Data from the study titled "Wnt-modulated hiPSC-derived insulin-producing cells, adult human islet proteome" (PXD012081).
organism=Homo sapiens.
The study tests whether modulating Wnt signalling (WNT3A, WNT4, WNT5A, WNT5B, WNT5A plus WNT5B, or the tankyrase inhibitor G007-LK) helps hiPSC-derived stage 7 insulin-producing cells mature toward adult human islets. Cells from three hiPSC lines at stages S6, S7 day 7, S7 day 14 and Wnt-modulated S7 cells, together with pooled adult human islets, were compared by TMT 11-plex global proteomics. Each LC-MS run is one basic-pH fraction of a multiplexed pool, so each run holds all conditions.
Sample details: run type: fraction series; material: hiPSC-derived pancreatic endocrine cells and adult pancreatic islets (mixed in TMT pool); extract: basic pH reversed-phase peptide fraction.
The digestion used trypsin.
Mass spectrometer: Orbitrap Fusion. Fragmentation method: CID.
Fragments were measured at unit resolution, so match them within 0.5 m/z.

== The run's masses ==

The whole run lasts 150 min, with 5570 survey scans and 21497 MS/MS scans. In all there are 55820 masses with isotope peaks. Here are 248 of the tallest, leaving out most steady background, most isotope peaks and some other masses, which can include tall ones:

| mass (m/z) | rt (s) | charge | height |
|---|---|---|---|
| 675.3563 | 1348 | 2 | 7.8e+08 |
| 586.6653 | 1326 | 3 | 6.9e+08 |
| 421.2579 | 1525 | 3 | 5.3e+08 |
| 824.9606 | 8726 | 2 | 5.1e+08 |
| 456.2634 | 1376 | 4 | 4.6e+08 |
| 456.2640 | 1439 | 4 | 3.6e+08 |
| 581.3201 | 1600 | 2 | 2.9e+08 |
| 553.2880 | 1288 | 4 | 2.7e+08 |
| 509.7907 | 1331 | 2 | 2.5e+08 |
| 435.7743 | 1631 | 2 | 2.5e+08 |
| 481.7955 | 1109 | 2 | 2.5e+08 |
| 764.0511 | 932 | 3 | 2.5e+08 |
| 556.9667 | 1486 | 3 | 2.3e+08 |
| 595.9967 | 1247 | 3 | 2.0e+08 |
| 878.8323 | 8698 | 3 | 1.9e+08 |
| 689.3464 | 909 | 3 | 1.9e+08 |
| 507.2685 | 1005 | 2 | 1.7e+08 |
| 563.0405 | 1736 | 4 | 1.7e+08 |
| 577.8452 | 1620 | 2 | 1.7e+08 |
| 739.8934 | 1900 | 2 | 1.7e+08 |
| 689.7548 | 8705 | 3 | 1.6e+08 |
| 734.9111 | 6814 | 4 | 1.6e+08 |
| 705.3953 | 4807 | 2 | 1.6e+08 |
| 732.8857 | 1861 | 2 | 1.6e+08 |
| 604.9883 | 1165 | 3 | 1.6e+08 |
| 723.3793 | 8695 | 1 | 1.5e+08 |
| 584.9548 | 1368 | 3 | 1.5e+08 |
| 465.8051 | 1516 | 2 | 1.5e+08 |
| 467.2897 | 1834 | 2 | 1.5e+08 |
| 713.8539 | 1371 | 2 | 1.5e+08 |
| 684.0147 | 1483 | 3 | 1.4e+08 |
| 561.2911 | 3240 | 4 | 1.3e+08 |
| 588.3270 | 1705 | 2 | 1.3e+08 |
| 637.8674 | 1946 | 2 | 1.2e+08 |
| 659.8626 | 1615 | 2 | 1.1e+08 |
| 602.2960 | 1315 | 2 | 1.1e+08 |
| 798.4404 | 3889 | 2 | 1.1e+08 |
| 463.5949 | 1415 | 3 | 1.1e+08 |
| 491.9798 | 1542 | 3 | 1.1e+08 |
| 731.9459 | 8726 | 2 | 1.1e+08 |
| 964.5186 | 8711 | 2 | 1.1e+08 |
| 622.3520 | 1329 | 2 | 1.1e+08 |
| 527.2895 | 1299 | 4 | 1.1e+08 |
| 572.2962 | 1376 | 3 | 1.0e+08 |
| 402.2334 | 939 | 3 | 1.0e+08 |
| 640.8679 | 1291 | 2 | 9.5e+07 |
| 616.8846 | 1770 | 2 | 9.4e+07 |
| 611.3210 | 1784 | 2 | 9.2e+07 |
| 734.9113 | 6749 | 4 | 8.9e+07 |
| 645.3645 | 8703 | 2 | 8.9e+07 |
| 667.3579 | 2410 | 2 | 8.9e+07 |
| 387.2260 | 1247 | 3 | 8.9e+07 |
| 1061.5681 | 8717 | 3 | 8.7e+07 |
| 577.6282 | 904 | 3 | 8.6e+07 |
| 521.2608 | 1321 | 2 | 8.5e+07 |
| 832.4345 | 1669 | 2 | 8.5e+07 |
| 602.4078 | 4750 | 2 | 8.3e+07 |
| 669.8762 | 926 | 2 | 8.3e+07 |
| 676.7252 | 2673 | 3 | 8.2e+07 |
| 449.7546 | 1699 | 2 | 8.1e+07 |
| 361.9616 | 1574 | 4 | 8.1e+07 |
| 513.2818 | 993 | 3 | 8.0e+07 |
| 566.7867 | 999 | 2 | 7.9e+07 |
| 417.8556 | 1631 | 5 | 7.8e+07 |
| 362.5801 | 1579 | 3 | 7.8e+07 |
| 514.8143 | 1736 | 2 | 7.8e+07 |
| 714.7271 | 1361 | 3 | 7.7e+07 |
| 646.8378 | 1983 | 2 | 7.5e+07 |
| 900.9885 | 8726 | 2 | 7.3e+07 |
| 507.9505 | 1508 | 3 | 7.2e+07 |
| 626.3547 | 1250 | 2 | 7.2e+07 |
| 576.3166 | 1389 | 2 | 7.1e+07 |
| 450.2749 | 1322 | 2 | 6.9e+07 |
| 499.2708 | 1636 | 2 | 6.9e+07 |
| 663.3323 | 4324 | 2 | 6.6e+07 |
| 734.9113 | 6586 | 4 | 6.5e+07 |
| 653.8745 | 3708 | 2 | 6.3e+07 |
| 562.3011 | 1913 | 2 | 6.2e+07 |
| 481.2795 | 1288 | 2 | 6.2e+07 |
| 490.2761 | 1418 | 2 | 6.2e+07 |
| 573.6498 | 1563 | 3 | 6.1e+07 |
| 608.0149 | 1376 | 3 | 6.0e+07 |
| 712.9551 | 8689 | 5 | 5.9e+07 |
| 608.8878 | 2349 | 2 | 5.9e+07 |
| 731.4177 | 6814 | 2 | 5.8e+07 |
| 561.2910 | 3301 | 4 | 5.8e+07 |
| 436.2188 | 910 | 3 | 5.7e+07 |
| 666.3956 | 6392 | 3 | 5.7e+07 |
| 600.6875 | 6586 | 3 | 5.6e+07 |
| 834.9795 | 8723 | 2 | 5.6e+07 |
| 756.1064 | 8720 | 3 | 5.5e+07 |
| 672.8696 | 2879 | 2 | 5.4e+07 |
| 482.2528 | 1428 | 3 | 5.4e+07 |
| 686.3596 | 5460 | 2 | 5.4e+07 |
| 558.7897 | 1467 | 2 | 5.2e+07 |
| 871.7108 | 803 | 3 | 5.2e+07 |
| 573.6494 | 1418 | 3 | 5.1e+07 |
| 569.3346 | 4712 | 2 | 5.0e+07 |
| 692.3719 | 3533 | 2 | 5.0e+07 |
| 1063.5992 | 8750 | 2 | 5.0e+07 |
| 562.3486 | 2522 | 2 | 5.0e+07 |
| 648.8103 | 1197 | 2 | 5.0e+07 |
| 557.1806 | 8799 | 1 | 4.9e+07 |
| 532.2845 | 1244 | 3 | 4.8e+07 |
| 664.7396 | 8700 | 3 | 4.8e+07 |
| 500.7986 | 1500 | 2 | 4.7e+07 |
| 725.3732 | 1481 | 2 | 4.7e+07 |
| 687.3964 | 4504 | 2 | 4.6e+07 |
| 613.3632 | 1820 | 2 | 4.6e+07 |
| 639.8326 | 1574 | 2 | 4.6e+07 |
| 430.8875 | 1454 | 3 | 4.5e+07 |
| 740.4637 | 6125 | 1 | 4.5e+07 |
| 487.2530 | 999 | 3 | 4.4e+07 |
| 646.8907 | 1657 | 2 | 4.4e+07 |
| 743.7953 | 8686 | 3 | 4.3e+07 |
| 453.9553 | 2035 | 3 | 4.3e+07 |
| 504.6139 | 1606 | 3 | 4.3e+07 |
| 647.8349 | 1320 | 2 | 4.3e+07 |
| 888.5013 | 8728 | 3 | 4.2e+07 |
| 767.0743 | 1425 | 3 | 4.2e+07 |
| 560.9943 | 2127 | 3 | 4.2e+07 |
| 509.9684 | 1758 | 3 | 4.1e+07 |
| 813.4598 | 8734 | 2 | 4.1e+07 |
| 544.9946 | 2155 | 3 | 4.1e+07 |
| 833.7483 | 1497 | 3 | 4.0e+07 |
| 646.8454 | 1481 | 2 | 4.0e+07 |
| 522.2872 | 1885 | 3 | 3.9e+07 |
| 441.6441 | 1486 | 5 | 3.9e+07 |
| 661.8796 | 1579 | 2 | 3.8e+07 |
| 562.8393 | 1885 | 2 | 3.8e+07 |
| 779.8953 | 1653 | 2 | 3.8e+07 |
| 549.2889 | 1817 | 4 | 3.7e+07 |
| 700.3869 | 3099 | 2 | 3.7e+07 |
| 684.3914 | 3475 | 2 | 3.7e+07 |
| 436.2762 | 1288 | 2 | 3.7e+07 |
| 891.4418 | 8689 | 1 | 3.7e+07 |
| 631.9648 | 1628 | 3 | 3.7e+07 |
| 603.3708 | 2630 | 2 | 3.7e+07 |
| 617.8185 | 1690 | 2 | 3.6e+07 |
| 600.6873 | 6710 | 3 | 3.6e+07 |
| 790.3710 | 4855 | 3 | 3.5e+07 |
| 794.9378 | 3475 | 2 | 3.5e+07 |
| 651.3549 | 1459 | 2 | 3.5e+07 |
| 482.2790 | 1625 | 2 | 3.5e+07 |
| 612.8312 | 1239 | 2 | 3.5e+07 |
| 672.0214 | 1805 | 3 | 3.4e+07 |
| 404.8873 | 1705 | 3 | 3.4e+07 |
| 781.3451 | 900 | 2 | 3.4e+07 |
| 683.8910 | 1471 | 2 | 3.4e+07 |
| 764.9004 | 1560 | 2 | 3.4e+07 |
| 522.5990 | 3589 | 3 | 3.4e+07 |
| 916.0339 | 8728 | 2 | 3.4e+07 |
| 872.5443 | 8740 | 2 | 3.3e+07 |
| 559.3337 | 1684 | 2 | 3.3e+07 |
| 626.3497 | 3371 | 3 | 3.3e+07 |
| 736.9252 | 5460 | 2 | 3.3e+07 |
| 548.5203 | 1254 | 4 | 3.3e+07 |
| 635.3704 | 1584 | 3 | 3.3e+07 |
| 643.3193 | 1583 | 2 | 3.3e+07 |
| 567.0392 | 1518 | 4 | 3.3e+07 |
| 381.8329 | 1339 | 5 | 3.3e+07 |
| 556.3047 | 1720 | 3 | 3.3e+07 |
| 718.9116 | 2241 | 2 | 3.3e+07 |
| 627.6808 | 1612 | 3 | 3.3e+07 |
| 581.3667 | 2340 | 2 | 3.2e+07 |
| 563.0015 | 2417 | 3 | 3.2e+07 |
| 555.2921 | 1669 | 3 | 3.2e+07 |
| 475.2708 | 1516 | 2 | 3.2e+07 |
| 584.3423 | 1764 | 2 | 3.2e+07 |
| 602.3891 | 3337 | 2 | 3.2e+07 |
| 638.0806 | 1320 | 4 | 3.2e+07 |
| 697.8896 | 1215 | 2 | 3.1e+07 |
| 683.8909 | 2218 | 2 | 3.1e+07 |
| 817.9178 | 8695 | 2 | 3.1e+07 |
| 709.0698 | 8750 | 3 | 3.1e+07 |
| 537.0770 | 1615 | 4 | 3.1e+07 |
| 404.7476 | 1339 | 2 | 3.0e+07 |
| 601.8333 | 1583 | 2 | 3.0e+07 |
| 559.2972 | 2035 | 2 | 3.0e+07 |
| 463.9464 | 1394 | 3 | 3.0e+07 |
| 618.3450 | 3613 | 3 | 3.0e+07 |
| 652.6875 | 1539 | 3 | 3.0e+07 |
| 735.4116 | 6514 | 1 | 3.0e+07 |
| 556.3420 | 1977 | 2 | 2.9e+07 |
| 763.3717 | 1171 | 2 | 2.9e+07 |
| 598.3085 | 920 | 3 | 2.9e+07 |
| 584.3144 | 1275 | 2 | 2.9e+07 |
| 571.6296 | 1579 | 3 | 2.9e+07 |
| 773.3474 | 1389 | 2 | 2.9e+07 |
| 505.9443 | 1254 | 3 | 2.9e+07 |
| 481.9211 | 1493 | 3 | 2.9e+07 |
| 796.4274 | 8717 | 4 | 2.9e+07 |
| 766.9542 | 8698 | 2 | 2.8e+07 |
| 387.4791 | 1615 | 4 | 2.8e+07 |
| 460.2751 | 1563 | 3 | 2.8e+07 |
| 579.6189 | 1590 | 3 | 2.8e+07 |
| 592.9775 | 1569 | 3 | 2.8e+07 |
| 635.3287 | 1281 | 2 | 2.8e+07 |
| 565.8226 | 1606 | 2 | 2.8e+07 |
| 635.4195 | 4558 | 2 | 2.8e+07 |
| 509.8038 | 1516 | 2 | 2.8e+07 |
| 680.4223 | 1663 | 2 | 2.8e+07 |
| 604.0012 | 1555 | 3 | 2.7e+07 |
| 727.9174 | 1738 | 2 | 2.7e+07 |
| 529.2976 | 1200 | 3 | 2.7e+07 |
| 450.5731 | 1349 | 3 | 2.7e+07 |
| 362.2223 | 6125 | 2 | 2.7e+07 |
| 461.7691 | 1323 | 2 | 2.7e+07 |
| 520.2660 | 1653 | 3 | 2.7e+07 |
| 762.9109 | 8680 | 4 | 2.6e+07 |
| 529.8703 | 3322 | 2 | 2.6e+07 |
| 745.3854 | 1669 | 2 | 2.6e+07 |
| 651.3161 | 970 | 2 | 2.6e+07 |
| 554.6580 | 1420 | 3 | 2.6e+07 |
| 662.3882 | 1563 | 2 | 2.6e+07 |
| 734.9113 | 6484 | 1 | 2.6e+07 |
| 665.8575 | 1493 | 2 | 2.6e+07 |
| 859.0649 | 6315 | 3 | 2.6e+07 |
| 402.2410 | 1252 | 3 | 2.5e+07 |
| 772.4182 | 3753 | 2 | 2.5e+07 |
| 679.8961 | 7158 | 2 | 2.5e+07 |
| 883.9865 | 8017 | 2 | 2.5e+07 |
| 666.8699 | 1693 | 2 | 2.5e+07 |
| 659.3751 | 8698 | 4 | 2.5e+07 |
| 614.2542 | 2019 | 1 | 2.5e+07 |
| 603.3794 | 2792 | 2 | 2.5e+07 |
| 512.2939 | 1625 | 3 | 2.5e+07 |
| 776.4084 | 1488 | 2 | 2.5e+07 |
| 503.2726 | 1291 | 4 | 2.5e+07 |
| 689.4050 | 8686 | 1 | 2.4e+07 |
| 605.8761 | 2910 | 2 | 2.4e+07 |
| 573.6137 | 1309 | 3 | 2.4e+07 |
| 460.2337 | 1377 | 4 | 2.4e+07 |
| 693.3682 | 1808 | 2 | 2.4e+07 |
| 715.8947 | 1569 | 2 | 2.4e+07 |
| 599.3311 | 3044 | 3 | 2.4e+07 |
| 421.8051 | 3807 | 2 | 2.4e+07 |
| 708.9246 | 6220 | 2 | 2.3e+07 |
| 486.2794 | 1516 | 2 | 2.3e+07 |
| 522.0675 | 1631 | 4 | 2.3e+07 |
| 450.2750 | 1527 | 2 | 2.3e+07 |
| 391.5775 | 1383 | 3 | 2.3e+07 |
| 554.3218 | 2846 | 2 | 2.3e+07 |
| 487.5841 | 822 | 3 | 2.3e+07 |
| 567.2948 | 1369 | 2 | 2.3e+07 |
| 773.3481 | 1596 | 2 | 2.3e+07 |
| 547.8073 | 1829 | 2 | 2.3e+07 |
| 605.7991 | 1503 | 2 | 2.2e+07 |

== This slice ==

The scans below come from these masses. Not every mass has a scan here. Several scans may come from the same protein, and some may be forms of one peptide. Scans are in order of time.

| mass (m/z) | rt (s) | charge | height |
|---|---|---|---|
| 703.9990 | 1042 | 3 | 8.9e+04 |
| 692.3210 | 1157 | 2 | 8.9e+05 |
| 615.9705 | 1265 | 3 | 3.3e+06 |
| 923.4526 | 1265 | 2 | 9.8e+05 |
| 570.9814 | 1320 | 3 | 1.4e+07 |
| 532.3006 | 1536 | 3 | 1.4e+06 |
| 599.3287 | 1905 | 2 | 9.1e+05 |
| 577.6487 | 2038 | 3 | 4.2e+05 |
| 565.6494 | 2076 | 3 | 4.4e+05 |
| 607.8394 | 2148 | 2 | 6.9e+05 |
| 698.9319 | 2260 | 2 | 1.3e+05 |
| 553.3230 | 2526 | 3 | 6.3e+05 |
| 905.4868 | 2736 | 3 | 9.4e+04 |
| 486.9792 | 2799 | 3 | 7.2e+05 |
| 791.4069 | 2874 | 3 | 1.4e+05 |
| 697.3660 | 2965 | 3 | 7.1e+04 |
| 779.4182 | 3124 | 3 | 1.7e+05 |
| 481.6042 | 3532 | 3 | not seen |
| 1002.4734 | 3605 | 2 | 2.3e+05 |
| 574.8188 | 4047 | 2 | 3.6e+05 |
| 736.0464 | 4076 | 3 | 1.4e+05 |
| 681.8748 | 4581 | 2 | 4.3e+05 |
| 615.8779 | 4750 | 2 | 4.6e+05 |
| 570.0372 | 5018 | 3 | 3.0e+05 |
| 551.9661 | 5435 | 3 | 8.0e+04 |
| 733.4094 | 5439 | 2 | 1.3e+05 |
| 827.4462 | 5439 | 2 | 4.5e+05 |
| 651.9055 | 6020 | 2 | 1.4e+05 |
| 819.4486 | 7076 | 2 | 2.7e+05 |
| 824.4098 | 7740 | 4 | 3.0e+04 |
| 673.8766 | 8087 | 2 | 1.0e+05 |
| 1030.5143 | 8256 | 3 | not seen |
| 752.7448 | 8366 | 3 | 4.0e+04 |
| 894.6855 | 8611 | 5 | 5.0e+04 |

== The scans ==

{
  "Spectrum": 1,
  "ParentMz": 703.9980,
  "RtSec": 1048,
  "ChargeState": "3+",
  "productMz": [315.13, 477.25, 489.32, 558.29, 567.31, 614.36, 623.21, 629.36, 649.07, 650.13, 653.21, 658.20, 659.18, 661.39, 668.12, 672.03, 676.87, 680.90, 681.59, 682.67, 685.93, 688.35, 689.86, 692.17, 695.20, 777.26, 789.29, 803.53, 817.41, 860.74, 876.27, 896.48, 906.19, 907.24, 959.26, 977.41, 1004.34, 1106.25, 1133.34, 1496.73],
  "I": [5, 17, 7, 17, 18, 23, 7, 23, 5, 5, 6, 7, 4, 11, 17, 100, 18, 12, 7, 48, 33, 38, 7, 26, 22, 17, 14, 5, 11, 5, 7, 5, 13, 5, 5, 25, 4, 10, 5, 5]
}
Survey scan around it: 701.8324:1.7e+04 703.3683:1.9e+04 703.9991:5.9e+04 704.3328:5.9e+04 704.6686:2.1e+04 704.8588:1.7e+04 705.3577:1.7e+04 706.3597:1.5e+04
Marked peaks:
477.25	y4
614.36	y5
777.26	y6
906.19	y7
977.41	y8
489.32	y8++
1106.25	y9
661.39	y11++
558.29	b4
629.36	b5
315.13	b5++
789.29	b6
876.27	b7
1004.34	b8
1133.34	b9
567.31	b9++
1496.73	b12
817.41	b13++
860.74	b14++
896.48	y16-H2O++
658.20	b11-H2O++
907.24	y7 13C
Call: (+229.16)-ASGLAC(+57.02)SQEAEYHSQSR, confident
From: Abnormal spindle-like microcephaly-associated protein (ASPM, Q8IZT6)

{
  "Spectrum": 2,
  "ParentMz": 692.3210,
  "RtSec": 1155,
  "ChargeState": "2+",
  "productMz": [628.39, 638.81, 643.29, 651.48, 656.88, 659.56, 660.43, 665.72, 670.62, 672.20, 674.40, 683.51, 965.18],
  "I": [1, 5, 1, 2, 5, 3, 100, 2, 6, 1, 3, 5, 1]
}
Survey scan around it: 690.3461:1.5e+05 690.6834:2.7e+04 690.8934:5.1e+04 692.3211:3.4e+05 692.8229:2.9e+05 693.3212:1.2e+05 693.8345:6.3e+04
Marked peaks:
683.51	p-H2O++
Call: (+229.16)-WNSC(+57.02)STPM(+15.99)R, tentative
From: Isoform 3 of Kinesin-like protein KIF23 (KIF23, Q02241-3), if the peptide is right

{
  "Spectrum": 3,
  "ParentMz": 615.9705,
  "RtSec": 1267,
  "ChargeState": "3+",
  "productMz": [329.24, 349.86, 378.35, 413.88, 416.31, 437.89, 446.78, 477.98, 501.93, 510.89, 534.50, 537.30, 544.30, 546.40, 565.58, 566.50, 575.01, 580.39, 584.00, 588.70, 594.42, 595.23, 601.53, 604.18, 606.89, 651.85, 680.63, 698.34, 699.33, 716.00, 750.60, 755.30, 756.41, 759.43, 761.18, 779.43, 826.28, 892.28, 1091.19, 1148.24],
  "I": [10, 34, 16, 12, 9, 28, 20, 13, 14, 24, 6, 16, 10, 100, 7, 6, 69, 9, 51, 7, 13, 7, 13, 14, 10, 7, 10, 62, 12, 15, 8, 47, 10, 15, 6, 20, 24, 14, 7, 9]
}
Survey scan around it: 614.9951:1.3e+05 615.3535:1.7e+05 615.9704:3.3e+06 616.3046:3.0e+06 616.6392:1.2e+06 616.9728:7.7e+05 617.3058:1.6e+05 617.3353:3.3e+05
Marked peaks:
329.24	y3
416.31	y4
544.30	y6
601.53	y7
698.34	y8
349.86	y8++
755.30	y9
378.35	y9++
826.28	y10
413.88	y10++
477.98	y11++
534.50	y12++
779.43	b5
892.28	b6
446.78	b6++
510.89	b7++
546.40	b8++
575.01	b9++
651.85	b11++
680.63	b12++
716.00	b13++
759.43	b14++
761.18	b5-H2O
537.30	b8-H2O++
565.58	b9-H2O++
750.60	b14-H2O++
699.33	y8 13C
756.41	y9 13C
Call: (+229.16)-M(+15.99)EDGTLQAGPGGASGPR, confident
From: DNA polymerase subunit gamma-1 (POLG, P54098)

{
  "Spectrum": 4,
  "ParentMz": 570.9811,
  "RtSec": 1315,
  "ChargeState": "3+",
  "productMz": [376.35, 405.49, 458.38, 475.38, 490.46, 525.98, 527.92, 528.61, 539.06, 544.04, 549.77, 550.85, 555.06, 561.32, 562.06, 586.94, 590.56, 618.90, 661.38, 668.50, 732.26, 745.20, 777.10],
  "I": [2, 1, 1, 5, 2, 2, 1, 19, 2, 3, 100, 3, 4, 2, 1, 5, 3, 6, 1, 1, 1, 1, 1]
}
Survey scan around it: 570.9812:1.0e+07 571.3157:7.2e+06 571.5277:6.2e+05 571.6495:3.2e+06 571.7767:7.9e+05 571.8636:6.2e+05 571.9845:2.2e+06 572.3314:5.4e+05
Marked peaks:
376.35	y1
475.38	y2
525.98	b7++
618.90	b9++
Call: (+229.16)-RM(+15.99)M(+15.99)EVAAADVK(+229.16), fairly confident
From: Cytosolic non-specific dipeptidase (CNDP2, Q96KP4)

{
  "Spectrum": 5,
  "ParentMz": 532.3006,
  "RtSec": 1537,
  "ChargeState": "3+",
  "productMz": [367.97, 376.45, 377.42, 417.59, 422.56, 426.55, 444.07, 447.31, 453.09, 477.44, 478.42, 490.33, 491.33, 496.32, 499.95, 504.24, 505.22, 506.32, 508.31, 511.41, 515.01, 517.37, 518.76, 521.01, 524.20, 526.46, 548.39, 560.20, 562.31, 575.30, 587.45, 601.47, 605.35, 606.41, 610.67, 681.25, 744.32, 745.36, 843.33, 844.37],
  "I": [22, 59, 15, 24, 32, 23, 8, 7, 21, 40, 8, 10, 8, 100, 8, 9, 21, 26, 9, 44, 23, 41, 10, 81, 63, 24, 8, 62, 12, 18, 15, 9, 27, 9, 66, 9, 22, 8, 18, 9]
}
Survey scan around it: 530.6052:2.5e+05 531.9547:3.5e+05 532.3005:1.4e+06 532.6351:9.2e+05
Marked peaks:
477.44	y2
548.39	y3
605.35	y4
426.55	y6++
504.24	y8++
744.32	b6
843.33	b7
422.56	b7++
524.20	b9++
560.20	b10++
610.67	b11++
601.47	b11-H2O++
376.45	y1 or a2
526.46	p-H2O+++
478.42	y2 13C
606.41	y4 13C
745.36	b6 13C
844.37	b7 13C
Call: (+229.16)-SSSPGVVM(+15.99)GATK(+229.16), confident
From: AP-4 complex subunit beta-1 (AP4B1, Q9Y6B7)

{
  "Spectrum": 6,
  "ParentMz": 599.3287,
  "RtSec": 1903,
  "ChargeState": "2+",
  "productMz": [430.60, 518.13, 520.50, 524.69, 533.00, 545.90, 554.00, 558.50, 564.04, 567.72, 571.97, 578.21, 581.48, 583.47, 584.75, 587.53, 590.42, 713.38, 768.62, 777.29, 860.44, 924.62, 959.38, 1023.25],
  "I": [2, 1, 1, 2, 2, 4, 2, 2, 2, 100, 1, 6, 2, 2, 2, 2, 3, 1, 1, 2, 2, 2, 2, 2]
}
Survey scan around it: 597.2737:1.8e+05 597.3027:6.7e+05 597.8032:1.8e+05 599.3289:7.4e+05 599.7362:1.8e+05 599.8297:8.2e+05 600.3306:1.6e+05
Marked peaks:
430.60	b2
590.42	p-H2O++
Call: (+229.16)-AEM(+15.99)TVFVR, fairly confident
From: Heme-binding protein 2 (HEBP2, Q9Y5Z4)

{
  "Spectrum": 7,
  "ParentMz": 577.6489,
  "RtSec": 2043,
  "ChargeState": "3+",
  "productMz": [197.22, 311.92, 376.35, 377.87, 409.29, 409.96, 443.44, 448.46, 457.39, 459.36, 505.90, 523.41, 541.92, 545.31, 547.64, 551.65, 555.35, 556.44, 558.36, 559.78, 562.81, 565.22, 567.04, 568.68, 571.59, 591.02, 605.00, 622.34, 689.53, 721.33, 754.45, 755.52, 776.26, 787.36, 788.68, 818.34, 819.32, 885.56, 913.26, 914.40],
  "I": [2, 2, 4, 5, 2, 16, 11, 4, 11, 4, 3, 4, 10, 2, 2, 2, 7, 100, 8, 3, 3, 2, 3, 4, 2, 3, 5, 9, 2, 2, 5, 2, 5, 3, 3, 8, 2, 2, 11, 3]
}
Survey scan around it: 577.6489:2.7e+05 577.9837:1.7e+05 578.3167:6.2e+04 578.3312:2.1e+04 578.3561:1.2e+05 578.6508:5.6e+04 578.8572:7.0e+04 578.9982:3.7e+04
Marked peaks:
376.35	y1
523.41	y2
622.34	y3
721.33	y4
818.34	y5
409.96	y5++
776.26	b5
913.26	b6
457.39	b6++
505.90	b7++
555.35	b8++
605.00	b9++
819.32	y5 13C
914.40	b6 13C
Call: (+229.16)-LEGC(+57.02)SHPVVM(+15.99)K(+229.16), confident
From: RNA polymerase II subunit A C-terminal domain phosphatase (CTDP1, Q9Y5B0)

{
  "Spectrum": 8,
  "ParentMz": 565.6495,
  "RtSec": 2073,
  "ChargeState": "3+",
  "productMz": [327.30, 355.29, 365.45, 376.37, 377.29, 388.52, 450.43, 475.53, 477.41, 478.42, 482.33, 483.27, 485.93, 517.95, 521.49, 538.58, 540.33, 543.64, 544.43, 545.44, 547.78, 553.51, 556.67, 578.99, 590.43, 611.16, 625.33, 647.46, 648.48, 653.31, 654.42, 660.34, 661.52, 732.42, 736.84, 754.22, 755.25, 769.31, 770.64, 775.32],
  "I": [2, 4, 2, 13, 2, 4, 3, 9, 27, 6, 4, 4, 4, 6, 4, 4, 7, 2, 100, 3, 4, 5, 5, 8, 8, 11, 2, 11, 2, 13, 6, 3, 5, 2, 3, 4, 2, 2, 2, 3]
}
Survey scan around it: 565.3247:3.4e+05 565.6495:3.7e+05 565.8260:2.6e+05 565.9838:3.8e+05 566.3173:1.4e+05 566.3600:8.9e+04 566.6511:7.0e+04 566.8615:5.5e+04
Compared with scan 4, this peptide measures about 15.99 Da lighter. The peaks in common include that scan's y1 and y2. Moved by the same mass, divided by the ion's charge: that scan's b9++ to 611.16.
Marked peaks:
376.37	y1
475.53	y2
590.43	y3
661.52	y4
732.42	y5
611.16	b9++
647.46	b3-NH3
544.43	b8-H2O++
377.29	y1 13C
648.48	b3-NH3 13C
Call: (+229.16)-RMM(+15.99)EVAAADVK(+229.16), tentative / (+229.16)-RM(+15.99)MEVAAADVK(+229.16), tentative
The fragments leave the site open.
From: Cytosolic non-specific dipeptidase (CNDP2, Q96KP4)

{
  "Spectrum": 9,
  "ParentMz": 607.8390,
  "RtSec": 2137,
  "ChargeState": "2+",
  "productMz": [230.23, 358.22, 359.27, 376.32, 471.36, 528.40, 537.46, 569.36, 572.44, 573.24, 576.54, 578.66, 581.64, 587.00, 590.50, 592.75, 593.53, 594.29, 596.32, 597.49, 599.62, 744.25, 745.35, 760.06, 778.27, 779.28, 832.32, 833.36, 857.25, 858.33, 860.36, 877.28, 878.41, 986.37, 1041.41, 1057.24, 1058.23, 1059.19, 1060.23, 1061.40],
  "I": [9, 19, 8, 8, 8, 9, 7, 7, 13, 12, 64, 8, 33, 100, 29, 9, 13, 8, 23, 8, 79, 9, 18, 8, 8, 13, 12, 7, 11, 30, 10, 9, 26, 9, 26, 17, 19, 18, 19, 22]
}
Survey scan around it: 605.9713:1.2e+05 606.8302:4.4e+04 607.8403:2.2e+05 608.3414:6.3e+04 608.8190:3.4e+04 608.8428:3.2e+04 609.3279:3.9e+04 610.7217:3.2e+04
Marked peaks:
744.25	y6
857.25	y7
358.22	b1
471.36	b2
528.40	b3
778.27	b5
877.28	b6
860.36	b6-NH3
599.62	p-NH3++
Call: (+229.16)-QLGYSVYR, confident
From: N-alpha-acetyltransferase 20 (NAA20, P61599)

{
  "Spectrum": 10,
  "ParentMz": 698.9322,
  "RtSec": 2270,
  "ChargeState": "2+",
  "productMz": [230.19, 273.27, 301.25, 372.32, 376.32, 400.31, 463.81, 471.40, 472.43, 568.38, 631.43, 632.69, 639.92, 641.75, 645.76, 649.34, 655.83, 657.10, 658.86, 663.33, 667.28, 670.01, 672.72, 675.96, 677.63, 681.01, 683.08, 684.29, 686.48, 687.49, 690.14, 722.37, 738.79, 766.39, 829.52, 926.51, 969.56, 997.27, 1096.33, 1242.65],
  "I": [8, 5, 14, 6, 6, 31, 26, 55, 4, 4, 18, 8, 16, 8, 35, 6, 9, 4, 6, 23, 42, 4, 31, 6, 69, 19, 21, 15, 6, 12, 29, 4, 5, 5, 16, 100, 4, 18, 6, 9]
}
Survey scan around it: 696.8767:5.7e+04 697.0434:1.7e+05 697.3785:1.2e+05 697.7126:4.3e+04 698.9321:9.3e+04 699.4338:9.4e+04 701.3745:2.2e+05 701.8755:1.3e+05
Marked peaks:
376.32	y1
631.43	y4
829.52	y6
926.51	y7
463.81	y7++
301.25	b1
400.31	b2
471.40	b3
568.38	b4
766.39	b6
273.27	a1
372.32	a2
690.14	p-H2O++
472.43	b3 13C
Call: (+229.16)-AVAPPTPASK(+229.16), confident
From: Chromobox protein homolog 2 (CBX2, Q14781)

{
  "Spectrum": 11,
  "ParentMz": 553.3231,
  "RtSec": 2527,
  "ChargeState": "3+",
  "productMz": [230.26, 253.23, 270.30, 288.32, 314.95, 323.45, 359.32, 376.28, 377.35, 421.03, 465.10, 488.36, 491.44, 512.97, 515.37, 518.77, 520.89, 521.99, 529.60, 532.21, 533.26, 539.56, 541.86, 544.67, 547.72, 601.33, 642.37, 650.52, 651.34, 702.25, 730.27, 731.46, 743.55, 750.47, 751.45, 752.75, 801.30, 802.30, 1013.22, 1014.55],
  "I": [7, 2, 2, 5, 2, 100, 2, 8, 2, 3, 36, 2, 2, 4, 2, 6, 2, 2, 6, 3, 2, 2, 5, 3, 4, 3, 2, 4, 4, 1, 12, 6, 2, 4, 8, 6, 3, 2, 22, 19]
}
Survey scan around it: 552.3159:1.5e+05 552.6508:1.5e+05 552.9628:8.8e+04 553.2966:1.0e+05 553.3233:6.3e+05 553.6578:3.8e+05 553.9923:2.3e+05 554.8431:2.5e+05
Marked peaks:
376.28	y1
532.21	y2
323.45	y3++
465.10	y6++
650.52	y9++
601.33	b3
730.27	b4
801.30	b5
1013.22	b7
377.35	y1 13C
533.26	y2 13C
731.46	b4 13C
802.30	b5 13C
Call: (+229.16)-EIEEAPDIRK(+229.16), confident
From: RNA polymerase II subunit A C-terminal domain phosphatase (CTDP1, Q9Y5B0)

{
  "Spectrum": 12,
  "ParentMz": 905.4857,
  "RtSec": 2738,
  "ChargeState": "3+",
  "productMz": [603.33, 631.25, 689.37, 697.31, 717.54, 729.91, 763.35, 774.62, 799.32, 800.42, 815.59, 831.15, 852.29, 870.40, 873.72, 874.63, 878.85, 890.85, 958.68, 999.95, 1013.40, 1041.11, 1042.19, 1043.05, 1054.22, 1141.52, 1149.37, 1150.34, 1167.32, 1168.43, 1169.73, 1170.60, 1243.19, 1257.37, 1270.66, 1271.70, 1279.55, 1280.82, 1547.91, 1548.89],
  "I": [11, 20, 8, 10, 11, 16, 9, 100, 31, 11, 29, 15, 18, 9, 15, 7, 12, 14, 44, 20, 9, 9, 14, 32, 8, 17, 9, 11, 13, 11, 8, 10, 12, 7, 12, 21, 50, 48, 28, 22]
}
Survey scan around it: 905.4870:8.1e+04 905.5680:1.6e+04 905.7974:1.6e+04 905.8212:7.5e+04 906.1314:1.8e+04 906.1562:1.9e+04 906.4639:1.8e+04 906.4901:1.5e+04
Marked peaks:
763.35	y4
697.31	y8++
1547.91	y10
774.62	y10++
831.15	y11++
958.68	y14++
1043.05	y16++
1150.34	y19++
631.25	b5
799.32	b7
1041.11	b18++
1169.73	b20++
603.33	a5
800.42	b7 13C
1548.89	y10 13C
Call: (+229.16)-GEGGTPAPASLPGGSK(+229.16)EEEEK(+229.16), confident
From: Zinc finger protein 385A (ZNF385A, Q96PM9)

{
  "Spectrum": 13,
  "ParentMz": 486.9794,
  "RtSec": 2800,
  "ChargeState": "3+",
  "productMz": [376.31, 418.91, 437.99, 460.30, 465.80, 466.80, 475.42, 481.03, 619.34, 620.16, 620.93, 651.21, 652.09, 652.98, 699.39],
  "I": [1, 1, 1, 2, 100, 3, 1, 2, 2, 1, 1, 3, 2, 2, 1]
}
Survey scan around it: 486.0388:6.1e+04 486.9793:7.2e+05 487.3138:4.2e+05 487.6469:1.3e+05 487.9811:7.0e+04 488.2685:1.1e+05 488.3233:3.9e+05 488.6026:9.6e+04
Marked peaks: no ion series assigned
Call: (+229.16)-IRPQLM(+15.99)VK(+229.16), fairly confident
From: Nipped-B-like protein (NIPBL, Q6KC79)

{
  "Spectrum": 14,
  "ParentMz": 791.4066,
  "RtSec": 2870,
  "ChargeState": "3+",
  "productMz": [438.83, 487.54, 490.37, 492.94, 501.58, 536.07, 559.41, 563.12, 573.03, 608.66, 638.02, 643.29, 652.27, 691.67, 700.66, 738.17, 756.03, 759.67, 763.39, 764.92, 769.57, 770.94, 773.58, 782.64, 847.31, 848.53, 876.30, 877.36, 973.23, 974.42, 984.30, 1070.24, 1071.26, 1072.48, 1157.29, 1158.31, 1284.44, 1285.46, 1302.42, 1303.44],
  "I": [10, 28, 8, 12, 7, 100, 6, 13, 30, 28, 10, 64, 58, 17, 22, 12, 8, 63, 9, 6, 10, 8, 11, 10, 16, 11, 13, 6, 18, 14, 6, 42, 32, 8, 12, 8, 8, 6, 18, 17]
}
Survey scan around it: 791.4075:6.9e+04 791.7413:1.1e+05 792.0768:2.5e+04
Marked peaks:
490.37	y2
876.30	y6
438.83	y6++
973.23	y7
1070.24	y8
536.07	y8++
1157.29	y9
763.39	y12++
847.31	b6
984.30	b7
492.94	b7++
608.66	b9++
1302.42	b10
652.27	b10++
700.66	b11++
1284.44	b10-H2O
643.29	b10-NH3++ or b10-H2O++
691.67	b11-NH3++ or b11-H2O++
877.36	y6 13C
974.42	y7 13C
1071.26	y8 13C
1158.31	y9 13C
1303.44	b10 13C
Call: (+229.16)-GVNTVFHC(+57.02)ASPPPSSN(+0.98)NK(+229.16), leaning / (+229.16)-GVNTVFHC(+57.02)ASPPPSSNN(+0.98)K(+229.16), doubtful
The fragments leave the site open.
From: Sterol-4-alpha-carboxylate 3-dehydrogenase, decarboxylating (NSDHL, Q15738), if the peptide is right

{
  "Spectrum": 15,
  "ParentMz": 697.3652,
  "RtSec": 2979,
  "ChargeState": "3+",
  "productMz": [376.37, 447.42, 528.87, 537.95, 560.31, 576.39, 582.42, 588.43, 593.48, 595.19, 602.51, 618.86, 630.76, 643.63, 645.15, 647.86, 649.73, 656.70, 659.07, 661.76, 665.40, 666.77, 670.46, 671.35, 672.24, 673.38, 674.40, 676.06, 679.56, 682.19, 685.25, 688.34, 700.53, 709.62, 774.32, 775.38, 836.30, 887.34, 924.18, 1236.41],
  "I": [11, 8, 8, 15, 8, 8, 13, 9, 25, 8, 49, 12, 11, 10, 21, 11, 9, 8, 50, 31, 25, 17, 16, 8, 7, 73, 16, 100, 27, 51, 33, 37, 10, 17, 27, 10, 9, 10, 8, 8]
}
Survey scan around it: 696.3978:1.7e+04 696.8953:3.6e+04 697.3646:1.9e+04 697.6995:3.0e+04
Marked peaks:
376.37	y1
447.42	y2
576.39	y3
673.38	y4
774.32	y5
887.34	y6
836.30	b6
537.95	b8++
602.51	b9++
659.07	b10++
709.62	b11++
618.86	y9-H2O++
560.31	b3-NH3
593.48	b9-H2O++
649.73	b10-H2O++
674.40	y4 13C
775.38	y5 13C
Call: (+229.16)-FEAN(+0.98)GSHTEITPEAK(+229.16), leaning
From: Ankyrin-3 (ANK3, Q12955), if the peptide is right

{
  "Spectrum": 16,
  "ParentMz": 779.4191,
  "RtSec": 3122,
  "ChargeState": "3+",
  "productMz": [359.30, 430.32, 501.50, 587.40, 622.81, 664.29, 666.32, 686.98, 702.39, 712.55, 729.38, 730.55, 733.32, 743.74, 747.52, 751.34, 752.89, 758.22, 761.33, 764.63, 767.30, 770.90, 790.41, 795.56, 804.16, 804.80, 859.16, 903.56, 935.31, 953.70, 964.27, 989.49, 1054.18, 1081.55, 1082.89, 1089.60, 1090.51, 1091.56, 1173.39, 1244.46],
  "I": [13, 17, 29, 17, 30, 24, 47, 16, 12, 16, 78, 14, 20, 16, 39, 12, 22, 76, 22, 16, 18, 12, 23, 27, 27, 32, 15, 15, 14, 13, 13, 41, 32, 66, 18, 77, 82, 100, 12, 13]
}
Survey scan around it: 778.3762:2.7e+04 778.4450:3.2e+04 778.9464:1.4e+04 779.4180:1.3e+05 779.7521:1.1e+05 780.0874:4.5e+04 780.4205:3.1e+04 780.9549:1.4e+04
Marked peaks:
729.38	y6
587.40	y8++
622.81	y9++
686.98	y10++
989.49	y15++
359.30	b1
430.32	b2
501.50	b3
664.29	b4
804.80	b10++
903.56	b12++
1081.55	b15++
761.33	b5-NH3
795.56	b10-H2O++
730.55	y6 13C
Call: (+229.16)-EAAYNWQASK(+229.16)PTVQER, confident
From: BTB/POZ domain-containing protein 2 (BTBD2, Q9BX70)

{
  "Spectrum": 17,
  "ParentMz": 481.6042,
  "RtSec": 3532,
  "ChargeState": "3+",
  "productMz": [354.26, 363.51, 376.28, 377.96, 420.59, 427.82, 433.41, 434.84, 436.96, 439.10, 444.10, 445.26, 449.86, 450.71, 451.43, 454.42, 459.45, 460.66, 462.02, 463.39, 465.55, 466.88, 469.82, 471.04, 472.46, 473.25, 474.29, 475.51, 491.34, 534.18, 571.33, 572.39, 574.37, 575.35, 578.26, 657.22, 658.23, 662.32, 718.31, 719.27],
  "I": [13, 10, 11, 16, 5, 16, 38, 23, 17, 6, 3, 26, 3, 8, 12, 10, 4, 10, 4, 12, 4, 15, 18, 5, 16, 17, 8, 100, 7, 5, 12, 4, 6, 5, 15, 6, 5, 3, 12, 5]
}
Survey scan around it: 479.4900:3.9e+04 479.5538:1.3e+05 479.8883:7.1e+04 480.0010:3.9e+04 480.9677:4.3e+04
Marked peaks:
376.28	y1
491.34	y2
578.26	y3
363.51	y4++
436.96	y5++
571.33	b3
718.31	b4
433.41	b5++
473.25	y2-H2O
475.51	p-H2O+++
572.39	b3 13C
719.27	b4 13C
Call: (+229.16)-EVIFM(+15.99)SDK(+229.16), fairly confident
From: Deoxycytidylate deaminase (DCTD, P32321)

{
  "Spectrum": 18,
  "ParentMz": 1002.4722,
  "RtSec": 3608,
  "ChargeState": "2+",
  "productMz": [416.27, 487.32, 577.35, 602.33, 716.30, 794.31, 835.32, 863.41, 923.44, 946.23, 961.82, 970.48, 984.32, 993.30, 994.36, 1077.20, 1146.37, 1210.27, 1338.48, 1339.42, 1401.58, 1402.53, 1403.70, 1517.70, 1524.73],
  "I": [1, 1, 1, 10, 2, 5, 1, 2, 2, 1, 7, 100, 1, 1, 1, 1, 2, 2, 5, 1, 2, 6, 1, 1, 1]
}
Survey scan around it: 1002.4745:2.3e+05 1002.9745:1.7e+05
Marked peaks:
577.35	y4
794.31	y6
923.44	y7
1402.53	y11
416.27	b1
487.32	b2
602.33	b3
716.30	b4
863.41	b5
1403.70	y11 13C
Call: (+229.16)-WADNFM(+15.99)AEGC(+57.02)GGSK(+229.16), confident
From: Solute carrier family 35 member F6 (SLC35F6, Q8N357)

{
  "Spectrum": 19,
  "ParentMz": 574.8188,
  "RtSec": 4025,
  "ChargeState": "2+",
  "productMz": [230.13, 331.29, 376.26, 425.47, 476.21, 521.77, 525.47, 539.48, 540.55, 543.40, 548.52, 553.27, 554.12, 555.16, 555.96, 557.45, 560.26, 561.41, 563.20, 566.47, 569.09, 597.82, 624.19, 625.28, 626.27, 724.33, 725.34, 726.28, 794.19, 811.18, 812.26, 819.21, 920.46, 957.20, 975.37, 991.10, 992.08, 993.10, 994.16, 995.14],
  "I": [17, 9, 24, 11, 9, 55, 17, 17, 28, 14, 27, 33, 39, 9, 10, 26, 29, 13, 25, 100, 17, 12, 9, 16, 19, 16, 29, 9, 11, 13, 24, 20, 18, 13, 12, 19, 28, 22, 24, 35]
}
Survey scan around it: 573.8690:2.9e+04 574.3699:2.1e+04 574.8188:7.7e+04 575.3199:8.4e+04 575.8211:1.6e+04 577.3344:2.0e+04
Marked peaks:
331.29	b1
625.28	b3
724.33	b4
Call: (+229.16)-TFFVSYR, fairly confident
From: REST corepressor 2 (RCOR2, Q8IZ40)

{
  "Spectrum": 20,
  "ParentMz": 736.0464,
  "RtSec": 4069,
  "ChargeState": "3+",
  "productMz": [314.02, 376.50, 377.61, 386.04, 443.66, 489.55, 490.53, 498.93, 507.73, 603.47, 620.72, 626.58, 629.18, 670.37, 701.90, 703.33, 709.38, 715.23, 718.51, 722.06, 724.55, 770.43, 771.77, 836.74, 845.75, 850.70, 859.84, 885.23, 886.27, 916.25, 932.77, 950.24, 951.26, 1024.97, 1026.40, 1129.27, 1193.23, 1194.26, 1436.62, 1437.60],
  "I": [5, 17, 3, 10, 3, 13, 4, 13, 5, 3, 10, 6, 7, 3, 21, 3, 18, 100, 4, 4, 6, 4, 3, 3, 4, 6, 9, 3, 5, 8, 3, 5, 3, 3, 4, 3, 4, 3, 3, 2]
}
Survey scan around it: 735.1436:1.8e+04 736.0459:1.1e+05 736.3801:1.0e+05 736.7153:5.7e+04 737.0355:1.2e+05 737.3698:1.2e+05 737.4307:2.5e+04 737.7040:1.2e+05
Marked peaks:
376.50	y1
489.55	y2
626.58	y3
314.02	y3++
770.43	y5
386.04	y5++
443.66	y6++
507.73	y7++
629.18	y9++
603.47	b3
1436.62	b10
859.84	b13++
916.25	b14++
377.61	y1 13C
1437.60	b10 13C
Call: (+229.16)-IM(+15.99)IMTDQDQDGSHIK(+229.16), fairly confident / (+229.16)-IMIM(+15.99)TDQDQDGSHIK(+229.16), doubtful
The fragments leave the site open.
From: DNA topoisomerase 2-beta (TOP2B, Q02880) (or a close relative)

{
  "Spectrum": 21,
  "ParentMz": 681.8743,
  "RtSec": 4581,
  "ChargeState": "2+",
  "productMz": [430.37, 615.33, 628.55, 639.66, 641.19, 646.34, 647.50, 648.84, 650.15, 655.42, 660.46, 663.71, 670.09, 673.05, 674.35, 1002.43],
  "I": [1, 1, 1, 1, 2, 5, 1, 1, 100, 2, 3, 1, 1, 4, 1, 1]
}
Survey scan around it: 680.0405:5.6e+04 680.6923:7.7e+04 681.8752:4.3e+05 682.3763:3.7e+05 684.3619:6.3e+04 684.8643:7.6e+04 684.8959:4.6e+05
Marked peaks: no ion series assigned
Call: (+229.16)-AELM(+15.99)QALWR, fairly confident
From: Transformation/transcription domain-associated protein (TRRAP, Q9Y4A5)

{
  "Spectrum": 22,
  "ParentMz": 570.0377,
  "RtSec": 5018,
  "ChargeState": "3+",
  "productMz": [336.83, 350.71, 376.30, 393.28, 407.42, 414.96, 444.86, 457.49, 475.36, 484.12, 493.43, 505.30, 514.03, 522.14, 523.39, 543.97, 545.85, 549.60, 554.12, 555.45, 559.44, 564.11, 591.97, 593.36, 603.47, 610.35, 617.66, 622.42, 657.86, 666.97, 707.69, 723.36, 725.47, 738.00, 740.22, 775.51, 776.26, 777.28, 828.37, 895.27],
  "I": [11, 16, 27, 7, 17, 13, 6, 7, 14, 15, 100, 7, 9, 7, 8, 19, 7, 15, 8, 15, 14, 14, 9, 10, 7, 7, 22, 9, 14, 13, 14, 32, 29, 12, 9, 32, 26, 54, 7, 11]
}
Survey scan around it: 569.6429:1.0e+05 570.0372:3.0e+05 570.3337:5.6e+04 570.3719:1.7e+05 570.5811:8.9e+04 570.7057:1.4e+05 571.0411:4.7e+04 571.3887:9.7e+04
Marked peaks:
376.30	y1
475.36	y2
622.42	y3
723.36	y4
505.30	y7++
350.71	b2++
407.42	b3++
493.43	b5++
543.97	b6++
617.66	b7++
666.97	b8++
657.86	b8-H2O++
559.44	a1
564.11	p-H2O+++
Call: (+229.16)-K(+229.16)IIGDTFVK(+229.16), confident
From: GMP synthase [glutamine-hydrolyzing] (GMPS, P49915)

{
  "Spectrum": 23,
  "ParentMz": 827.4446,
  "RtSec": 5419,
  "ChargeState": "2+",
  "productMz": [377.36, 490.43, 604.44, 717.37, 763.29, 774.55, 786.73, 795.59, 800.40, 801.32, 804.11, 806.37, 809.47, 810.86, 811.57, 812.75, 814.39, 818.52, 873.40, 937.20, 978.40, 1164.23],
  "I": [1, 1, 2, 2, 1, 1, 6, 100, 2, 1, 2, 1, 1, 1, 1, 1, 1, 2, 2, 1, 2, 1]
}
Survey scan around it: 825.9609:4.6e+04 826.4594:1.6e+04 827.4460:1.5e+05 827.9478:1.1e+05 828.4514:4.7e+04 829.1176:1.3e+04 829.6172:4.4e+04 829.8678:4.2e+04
Marked peaks:
804.11	b5
818.52	p-H2O++
Call: (+229.16)-FLNLSSSPSM(+15.99)AVR, fairly confident
From: MMS19 nucleotide excision repair protein homolog (MMS19, Q96T76)

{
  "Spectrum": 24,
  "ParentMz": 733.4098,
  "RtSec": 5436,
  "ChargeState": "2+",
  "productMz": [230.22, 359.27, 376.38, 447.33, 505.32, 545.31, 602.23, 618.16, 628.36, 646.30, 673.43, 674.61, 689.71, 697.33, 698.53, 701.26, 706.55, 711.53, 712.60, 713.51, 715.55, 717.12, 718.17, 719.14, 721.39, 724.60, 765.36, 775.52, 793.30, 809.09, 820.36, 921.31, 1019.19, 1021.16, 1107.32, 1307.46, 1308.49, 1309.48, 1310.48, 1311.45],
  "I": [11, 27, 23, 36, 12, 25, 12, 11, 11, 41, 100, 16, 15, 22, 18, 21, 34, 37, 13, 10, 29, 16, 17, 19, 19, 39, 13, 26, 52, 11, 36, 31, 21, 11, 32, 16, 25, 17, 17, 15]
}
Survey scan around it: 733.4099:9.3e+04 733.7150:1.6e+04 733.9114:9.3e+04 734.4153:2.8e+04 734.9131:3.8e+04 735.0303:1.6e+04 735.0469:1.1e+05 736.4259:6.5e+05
Marked peaks:
376.38	y1
447.33	y2
673.43	y4
820.36	y5
921.31	y6
1107.32	y7
359.27	b1
545.31	b2
646.30	b3
793.30	b4
628.36	b3-H2O
618.16	a3
765.36	a4
724.60	p-H2O++
674.61	y4 13C
Call: (+229.16)-EWTFPEAK(+229.16), confident
From: UDP-sugar transporter protein SLC35A5 (SLC35A5, Q9BS91)

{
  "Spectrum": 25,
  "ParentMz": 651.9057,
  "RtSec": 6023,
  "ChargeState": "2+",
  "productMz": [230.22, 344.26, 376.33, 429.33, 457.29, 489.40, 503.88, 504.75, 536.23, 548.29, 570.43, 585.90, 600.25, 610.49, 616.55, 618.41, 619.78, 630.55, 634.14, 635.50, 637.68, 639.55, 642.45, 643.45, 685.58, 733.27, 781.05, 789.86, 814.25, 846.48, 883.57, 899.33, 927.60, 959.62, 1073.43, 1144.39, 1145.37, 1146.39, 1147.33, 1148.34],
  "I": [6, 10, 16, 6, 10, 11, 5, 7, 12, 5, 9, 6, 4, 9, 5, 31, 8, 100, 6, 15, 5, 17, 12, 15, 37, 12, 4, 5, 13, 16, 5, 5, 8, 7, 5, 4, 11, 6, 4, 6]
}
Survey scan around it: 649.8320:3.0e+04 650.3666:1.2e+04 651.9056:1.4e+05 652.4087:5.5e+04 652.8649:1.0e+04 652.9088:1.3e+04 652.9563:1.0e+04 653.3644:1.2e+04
Marked peaks:
376.33	y1
489.40	y2
618.41	y3
733.27	y4
846.48	y5
959.62	y6
344.26	b1
457.29	b2
570.43	b3
685.58	b4
927.60	b6
429.33	a2
Call: (+229.16)-NILDELK(+229.16), tentative / (+229.16)-NILDEIK(+229.16), tentative
Mass alone cannot separate the I and L versions.
From: ASNSD1 upstream open reading frame protein (ASDURF, L0R819) (or a close relative)

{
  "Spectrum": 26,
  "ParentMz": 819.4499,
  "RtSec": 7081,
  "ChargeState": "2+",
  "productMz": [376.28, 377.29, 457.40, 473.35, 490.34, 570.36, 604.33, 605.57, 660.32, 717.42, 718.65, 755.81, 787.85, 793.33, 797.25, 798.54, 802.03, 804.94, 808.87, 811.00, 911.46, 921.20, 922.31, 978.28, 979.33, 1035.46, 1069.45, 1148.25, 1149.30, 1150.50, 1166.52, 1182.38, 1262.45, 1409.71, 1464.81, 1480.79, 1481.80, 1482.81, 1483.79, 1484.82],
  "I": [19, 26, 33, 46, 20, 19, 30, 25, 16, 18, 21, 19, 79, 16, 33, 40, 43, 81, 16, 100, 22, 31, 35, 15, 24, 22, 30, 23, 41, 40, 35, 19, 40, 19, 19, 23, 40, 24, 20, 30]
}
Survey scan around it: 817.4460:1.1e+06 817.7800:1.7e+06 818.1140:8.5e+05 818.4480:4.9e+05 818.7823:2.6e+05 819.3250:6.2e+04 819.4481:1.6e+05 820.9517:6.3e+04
Marked peaks:
660.32	y6
921.20	y9
1148.25	y11
377.29	b1
490.34	b2
604.33	b3
717.42	b4
978.28	b7
Call: (+229.16)-FLNLSSSPSMAVR, confident
From: MMS19 nucleotide excision repair protein homolog (MMS19, Q96T76)

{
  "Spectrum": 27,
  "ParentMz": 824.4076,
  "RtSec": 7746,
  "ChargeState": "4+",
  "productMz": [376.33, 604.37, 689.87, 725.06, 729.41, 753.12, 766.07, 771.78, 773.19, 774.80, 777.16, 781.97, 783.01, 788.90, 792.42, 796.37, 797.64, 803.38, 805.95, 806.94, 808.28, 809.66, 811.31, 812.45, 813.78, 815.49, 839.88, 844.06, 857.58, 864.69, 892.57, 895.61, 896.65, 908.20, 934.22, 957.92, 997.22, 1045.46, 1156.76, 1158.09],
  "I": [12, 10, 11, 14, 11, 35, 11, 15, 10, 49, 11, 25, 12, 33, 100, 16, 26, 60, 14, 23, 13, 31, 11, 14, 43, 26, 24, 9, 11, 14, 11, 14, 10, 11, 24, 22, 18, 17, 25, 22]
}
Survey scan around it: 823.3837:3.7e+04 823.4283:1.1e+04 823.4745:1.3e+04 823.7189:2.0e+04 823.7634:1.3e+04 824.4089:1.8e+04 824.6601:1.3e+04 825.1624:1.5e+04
Marked peaks: no ion series assigned
Call: no peptide assigned

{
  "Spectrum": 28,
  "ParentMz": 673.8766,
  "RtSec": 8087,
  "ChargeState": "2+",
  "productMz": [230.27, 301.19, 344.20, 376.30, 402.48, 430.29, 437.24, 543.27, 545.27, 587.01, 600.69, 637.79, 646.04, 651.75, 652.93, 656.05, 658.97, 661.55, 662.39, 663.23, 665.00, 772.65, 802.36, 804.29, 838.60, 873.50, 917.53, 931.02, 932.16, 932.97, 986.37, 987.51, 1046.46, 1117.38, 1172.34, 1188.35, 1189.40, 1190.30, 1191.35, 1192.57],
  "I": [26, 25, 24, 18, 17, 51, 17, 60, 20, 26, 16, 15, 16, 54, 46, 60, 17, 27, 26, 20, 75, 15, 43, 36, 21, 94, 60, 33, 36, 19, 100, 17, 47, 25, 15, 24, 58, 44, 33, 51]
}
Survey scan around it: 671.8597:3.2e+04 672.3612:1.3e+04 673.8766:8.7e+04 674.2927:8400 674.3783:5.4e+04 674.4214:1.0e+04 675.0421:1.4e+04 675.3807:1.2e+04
Marked peaks:
545.27	y4
804.29	y6
917.53	y7
1046.46	y8
301.19	b1
430.29	b2
543.27	b3
802.36	b5
873.50	b6
986.37	b7
1172.34	b8
344.20	y2-NH3
665.00	p-H2O++
987.51	b7 13C
Call: (+229.16)-AELMQALWR, confident
From: Transformation/transcription domain-associated protein (TRRAP, Q9Y4A5)

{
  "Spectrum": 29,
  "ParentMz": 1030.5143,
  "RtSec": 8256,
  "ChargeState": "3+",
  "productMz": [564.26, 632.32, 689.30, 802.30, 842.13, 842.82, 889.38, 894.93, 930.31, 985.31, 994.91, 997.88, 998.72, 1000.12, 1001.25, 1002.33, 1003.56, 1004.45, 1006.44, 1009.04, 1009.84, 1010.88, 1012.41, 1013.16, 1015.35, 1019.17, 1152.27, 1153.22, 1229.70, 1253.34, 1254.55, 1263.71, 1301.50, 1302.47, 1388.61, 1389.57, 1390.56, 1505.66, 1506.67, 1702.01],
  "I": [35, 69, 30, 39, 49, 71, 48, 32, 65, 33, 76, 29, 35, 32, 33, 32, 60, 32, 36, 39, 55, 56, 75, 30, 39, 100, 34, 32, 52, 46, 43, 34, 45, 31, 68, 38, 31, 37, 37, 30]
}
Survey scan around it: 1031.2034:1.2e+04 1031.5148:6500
Marked peaks:
564.26	y4
1152.27	y9
1253.34	y10
1505.66	y12
1229.70	y21++
632.32	b4
689.30	b5
802.30	b6
930.31	b7
1263.71	b21++
1506.67	y12 13C
Call: (+229.16)-STVDGLQVTQLNVDHTTENEDELFR, fairly confident
From: TGF-beta-activated kinase 1 and MAP3K7-binding protein 1 (TAB1, Q15750)

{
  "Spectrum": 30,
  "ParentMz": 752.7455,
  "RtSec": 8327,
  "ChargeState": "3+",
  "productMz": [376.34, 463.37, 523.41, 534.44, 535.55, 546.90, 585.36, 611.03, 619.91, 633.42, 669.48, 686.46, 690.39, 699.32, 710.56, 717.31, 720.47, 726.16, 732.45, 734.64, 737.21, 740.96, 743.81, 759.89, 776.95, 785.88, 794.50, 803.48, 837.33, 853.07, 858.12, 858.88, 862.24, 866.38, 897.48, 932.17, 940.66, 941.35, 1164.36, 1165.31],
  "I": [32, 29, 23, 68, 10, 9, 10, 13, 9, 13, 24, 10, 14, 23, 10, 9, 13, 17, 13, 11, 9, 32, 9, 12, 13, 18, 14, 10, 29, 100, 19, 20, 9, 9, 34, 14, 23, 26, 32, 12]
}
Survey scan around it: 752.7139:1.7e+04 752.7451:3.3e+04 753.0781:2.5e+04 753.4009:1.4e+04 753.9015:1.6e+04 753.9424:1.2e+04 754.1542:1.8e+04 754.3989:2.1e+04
Marked peaks:
376.34	y1
463.37	y2
534.44	y3
633.42	y4
720.47	y5
546.90	y9++
710.56	y12++
690.39	b4
862.24	b14++
897.48	b15++
759.89	b12-H2O++
803.48	b13-H2O++
853.07	b14-H2O++
932.17	b16-H2O++
535.55	y3 13C
Call: (+229.16)-LM(+15.99)SIFPTEPSTSSVASK(+229.16), confident
From: Transformation/transcription domain-associated protein (TRRAP, Q9Y4A5)

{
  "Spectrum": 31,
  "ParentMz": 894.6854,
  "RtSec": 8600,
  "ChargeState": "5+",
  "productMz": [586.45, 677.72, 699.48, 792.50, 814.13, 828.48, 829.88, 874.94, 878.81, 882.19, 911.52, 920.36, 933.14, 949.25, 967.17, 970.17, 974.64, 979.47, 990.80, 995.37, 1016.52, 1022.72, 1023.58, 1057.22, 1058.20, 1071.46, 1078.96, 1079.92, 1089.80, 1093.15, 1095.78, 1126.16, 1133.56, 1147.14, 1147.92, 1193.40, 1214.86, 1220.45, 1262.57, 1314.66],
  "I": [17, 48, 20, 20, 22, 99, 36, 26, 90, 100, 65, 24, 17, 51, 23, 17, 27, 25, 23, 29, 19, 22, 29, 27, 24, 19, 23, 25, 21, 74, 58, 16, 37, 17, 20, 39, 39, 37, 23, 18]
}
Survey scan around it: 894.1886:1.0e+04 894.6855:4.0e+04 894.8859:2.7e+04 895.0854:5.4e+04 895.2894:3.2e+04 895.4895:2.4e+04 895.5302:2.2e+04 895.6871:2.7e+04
Marked peaks:
677.72	y4
792.50	y5
979.47	y12++
1079.92	y14++
1220.45	y17++
814.13	y17+++
1095.78	y23+++
1133.56	y24+++
1214.86	y26+++
586.45	b3
699.48	b4
828.48	b5
1314.66	b20++
1093.15	b23+++
1193.40	y8 or b25+++
Call: (+229.16)-EQVLEPM(+15.99)LNGTDK(+229.16)TPALISDYK(+229.16)EYHTDTTVK(+229.16), confident
From: DNA topoisomerase 2-beta (TOP2B, Q02880)

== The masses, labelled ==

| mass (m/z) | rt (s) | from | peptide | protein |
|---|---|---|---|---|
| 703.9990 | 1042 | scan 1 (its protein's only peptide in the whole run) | (+229.16)-ASGLAC(+57.02)SQEAEYHSQSR | ASPM (rests on one peptide) |
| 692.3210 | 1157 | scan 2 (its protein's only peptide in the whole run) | (+229.16)-WNSC(+57.02)STPM(+15.99)R (uncertain) | KIF23, if the peptide is right (rests on one peptide) |
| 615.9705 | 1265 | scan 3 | (+229.16)-M(+15.99)EDGTLQAGPGGASGPR | POLG |
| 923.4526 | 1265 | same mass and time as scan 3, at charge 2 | (+229.16)-M(+15.99)EDGTLQAGPGGASGPR | POLG |
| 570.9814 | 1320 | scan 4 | (+229.16)-RM(+15.99)M(+15.99)EVAAADVK(+229.16) | CNDP2 |
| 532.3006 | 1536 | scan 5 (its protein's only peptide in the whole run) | (+229.16)-SSSPGVVM(+15.99)GATK(+229.16) | AP4B1 (rests on one peptide) |
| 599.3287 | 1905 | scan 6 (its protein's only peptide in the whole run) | (+229.16)-AEM(+15.99)TVFVR | HEBP2 (rests on one peptide) |
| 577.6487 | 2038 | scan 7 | (+229.16)-LEGC(+57.02)SHPVVM(+15.99)K(+229.16) | CTDP1 |
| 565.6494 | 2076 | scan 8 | (+229.16)-RMM(+15.99)EVAAADVK(+229.16) (site uncertain) | CNDP2 |
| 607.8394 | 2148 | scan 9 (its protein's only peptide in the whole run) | (+229.16)-QLGYSVYR | NAA20 (rests on one peptide) |
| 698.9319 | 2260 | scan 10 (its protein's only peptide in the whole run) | (+229.16)-AVAPPTPASK(+229.16) | CBX2 (rests on one peptide) |
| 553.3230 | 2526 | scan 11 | (+229.16)-EIEEAPDIRK(+229.16) | CTDP1 |
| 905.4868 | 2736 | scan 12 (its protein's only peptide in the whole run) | (+229.16)-GEGGTPAPASLPGGSK(+229.16)EEEEK(+229.16) | ZNF385A (rests on one peptide) |
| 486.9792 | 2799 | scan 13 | (+229.16)-IRPQLM(+15.99)VK(+229.16) | NIPBL |
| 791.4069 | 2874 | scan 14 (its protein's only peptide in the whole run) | (+229.16)-GVNTVFHC(+57.02)ASPPPSSN(+0.98)NK(+229.16) (uncertain) | NSDHL, if the peptide is right (rests on one peptide) |
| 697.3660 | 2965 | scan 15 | (+229.16)-FEAN(+0.98)GSHTEITPEAK(+229.16) (uncertain) | ANK3, if the peptide is right |
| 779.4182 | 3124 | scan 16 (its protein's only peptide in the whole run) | (+229.16)-EAAYNWQASK(+229.16)PTVQER | BTBD2 (rests on one peptide) |
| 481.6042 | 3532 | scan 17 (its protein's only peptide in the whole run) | (+229.16)-EVIFM(+15.99)SDK(+229.16) | DCTD (rests on one peptide) |
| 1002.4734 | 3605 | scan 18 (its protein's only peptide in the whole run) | (+229.16)-WADNFM(+15.99)AEGC(+57.02)GGSK(+229.16) | SLC35F6 (rests on one peptide) |
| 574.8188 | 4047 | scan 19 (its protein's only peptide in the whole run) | (+229.16)-TFFVSYR | RCOR2 (rests on one peptide) |
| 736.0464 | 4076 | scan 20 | (+229.16)-IM(+15.99)IMTDQDQDGSHIK(+229.16) (site uncertain) | TOP2B (or a close relative) |
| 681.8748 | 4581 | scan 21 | (+229.16)-AELM(+15.99)QALWR | TRRAP |
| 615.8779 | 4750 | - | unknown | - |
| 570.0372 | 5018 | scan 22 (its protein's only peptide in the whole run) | (+229.16)-K(+229.16)IIGDTFVK(+229.16) | GMPS (rests on one peptide) |
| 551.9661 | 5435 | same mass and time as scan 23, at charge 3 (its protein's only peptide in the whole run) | (+229.16)-FLNLSSSPSM(+15.99)AVR | MMS19 (rests on one peptide) |
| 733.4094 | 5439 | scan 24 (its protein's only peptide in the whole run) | (+229.16)-EWTFPEAK(+229.16) | SLC35A5 (rests on one peptide) |
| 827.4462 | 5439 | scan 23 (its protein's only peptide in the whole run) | (+229.16)-FLNLSSSPSM(+15.99)AVR | MMS19 (rests on one peptide) |
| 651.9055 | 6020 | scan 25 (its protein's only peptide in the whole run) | (+229.16)-NILDELK(+229.16) (I or L uncertain) | ASDURF (or a close relative) (rests on one peptide) |
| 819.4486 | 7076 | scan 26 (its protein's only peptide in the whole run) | (+229.16)-FLNLSSSPSMAVR | MMS19 (rests on one peptide) |
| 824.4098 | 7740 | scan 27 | unknown | - |
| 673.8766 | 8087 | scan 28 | (+229.16)-AELMQALWR | TRRAP |
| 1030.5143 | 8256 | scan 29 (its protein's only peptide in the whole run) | (+229.16)-STVDGLQVTQLNVDHTTENEDELFR | TAB1 (rests on one peptide) |
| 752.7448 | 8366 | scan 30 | (+229.16)-LM(+15.99)SIFPTEPSTSSVASK(+229.16) | TRRAP |
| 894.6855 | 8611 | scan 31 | (+229.16)-EQVLEPM(+15.99)LNGTDK(+229.16)TPALISDYK(+229.16)EYHTDTTVK(+229.16) | TOP2B |

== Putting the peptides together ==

- Scans 7 and 11: 2 peptides of RNA polymerase II subunit A C-terminal domain phosphatase (CTDP1, Q9Y5B0). These scans cover residues 111-121 and 615-624 of its 961 residues.
- Scans 20 and 31: 2 peptides of DNA topoisomerase 2-beta (TOP2B, Q02880). These scans cover residues 557-571 and 958-988 of its 1626 residues. 1 of the peptides could also come from a close relative.
- Scans 21, 28 and 30: 2 peptides of Transformation/transcription domain-associated protein (TRRAP, Q9Y4A5). These scans cover residues 870-878 and 2219-2235 of its 3859 residues.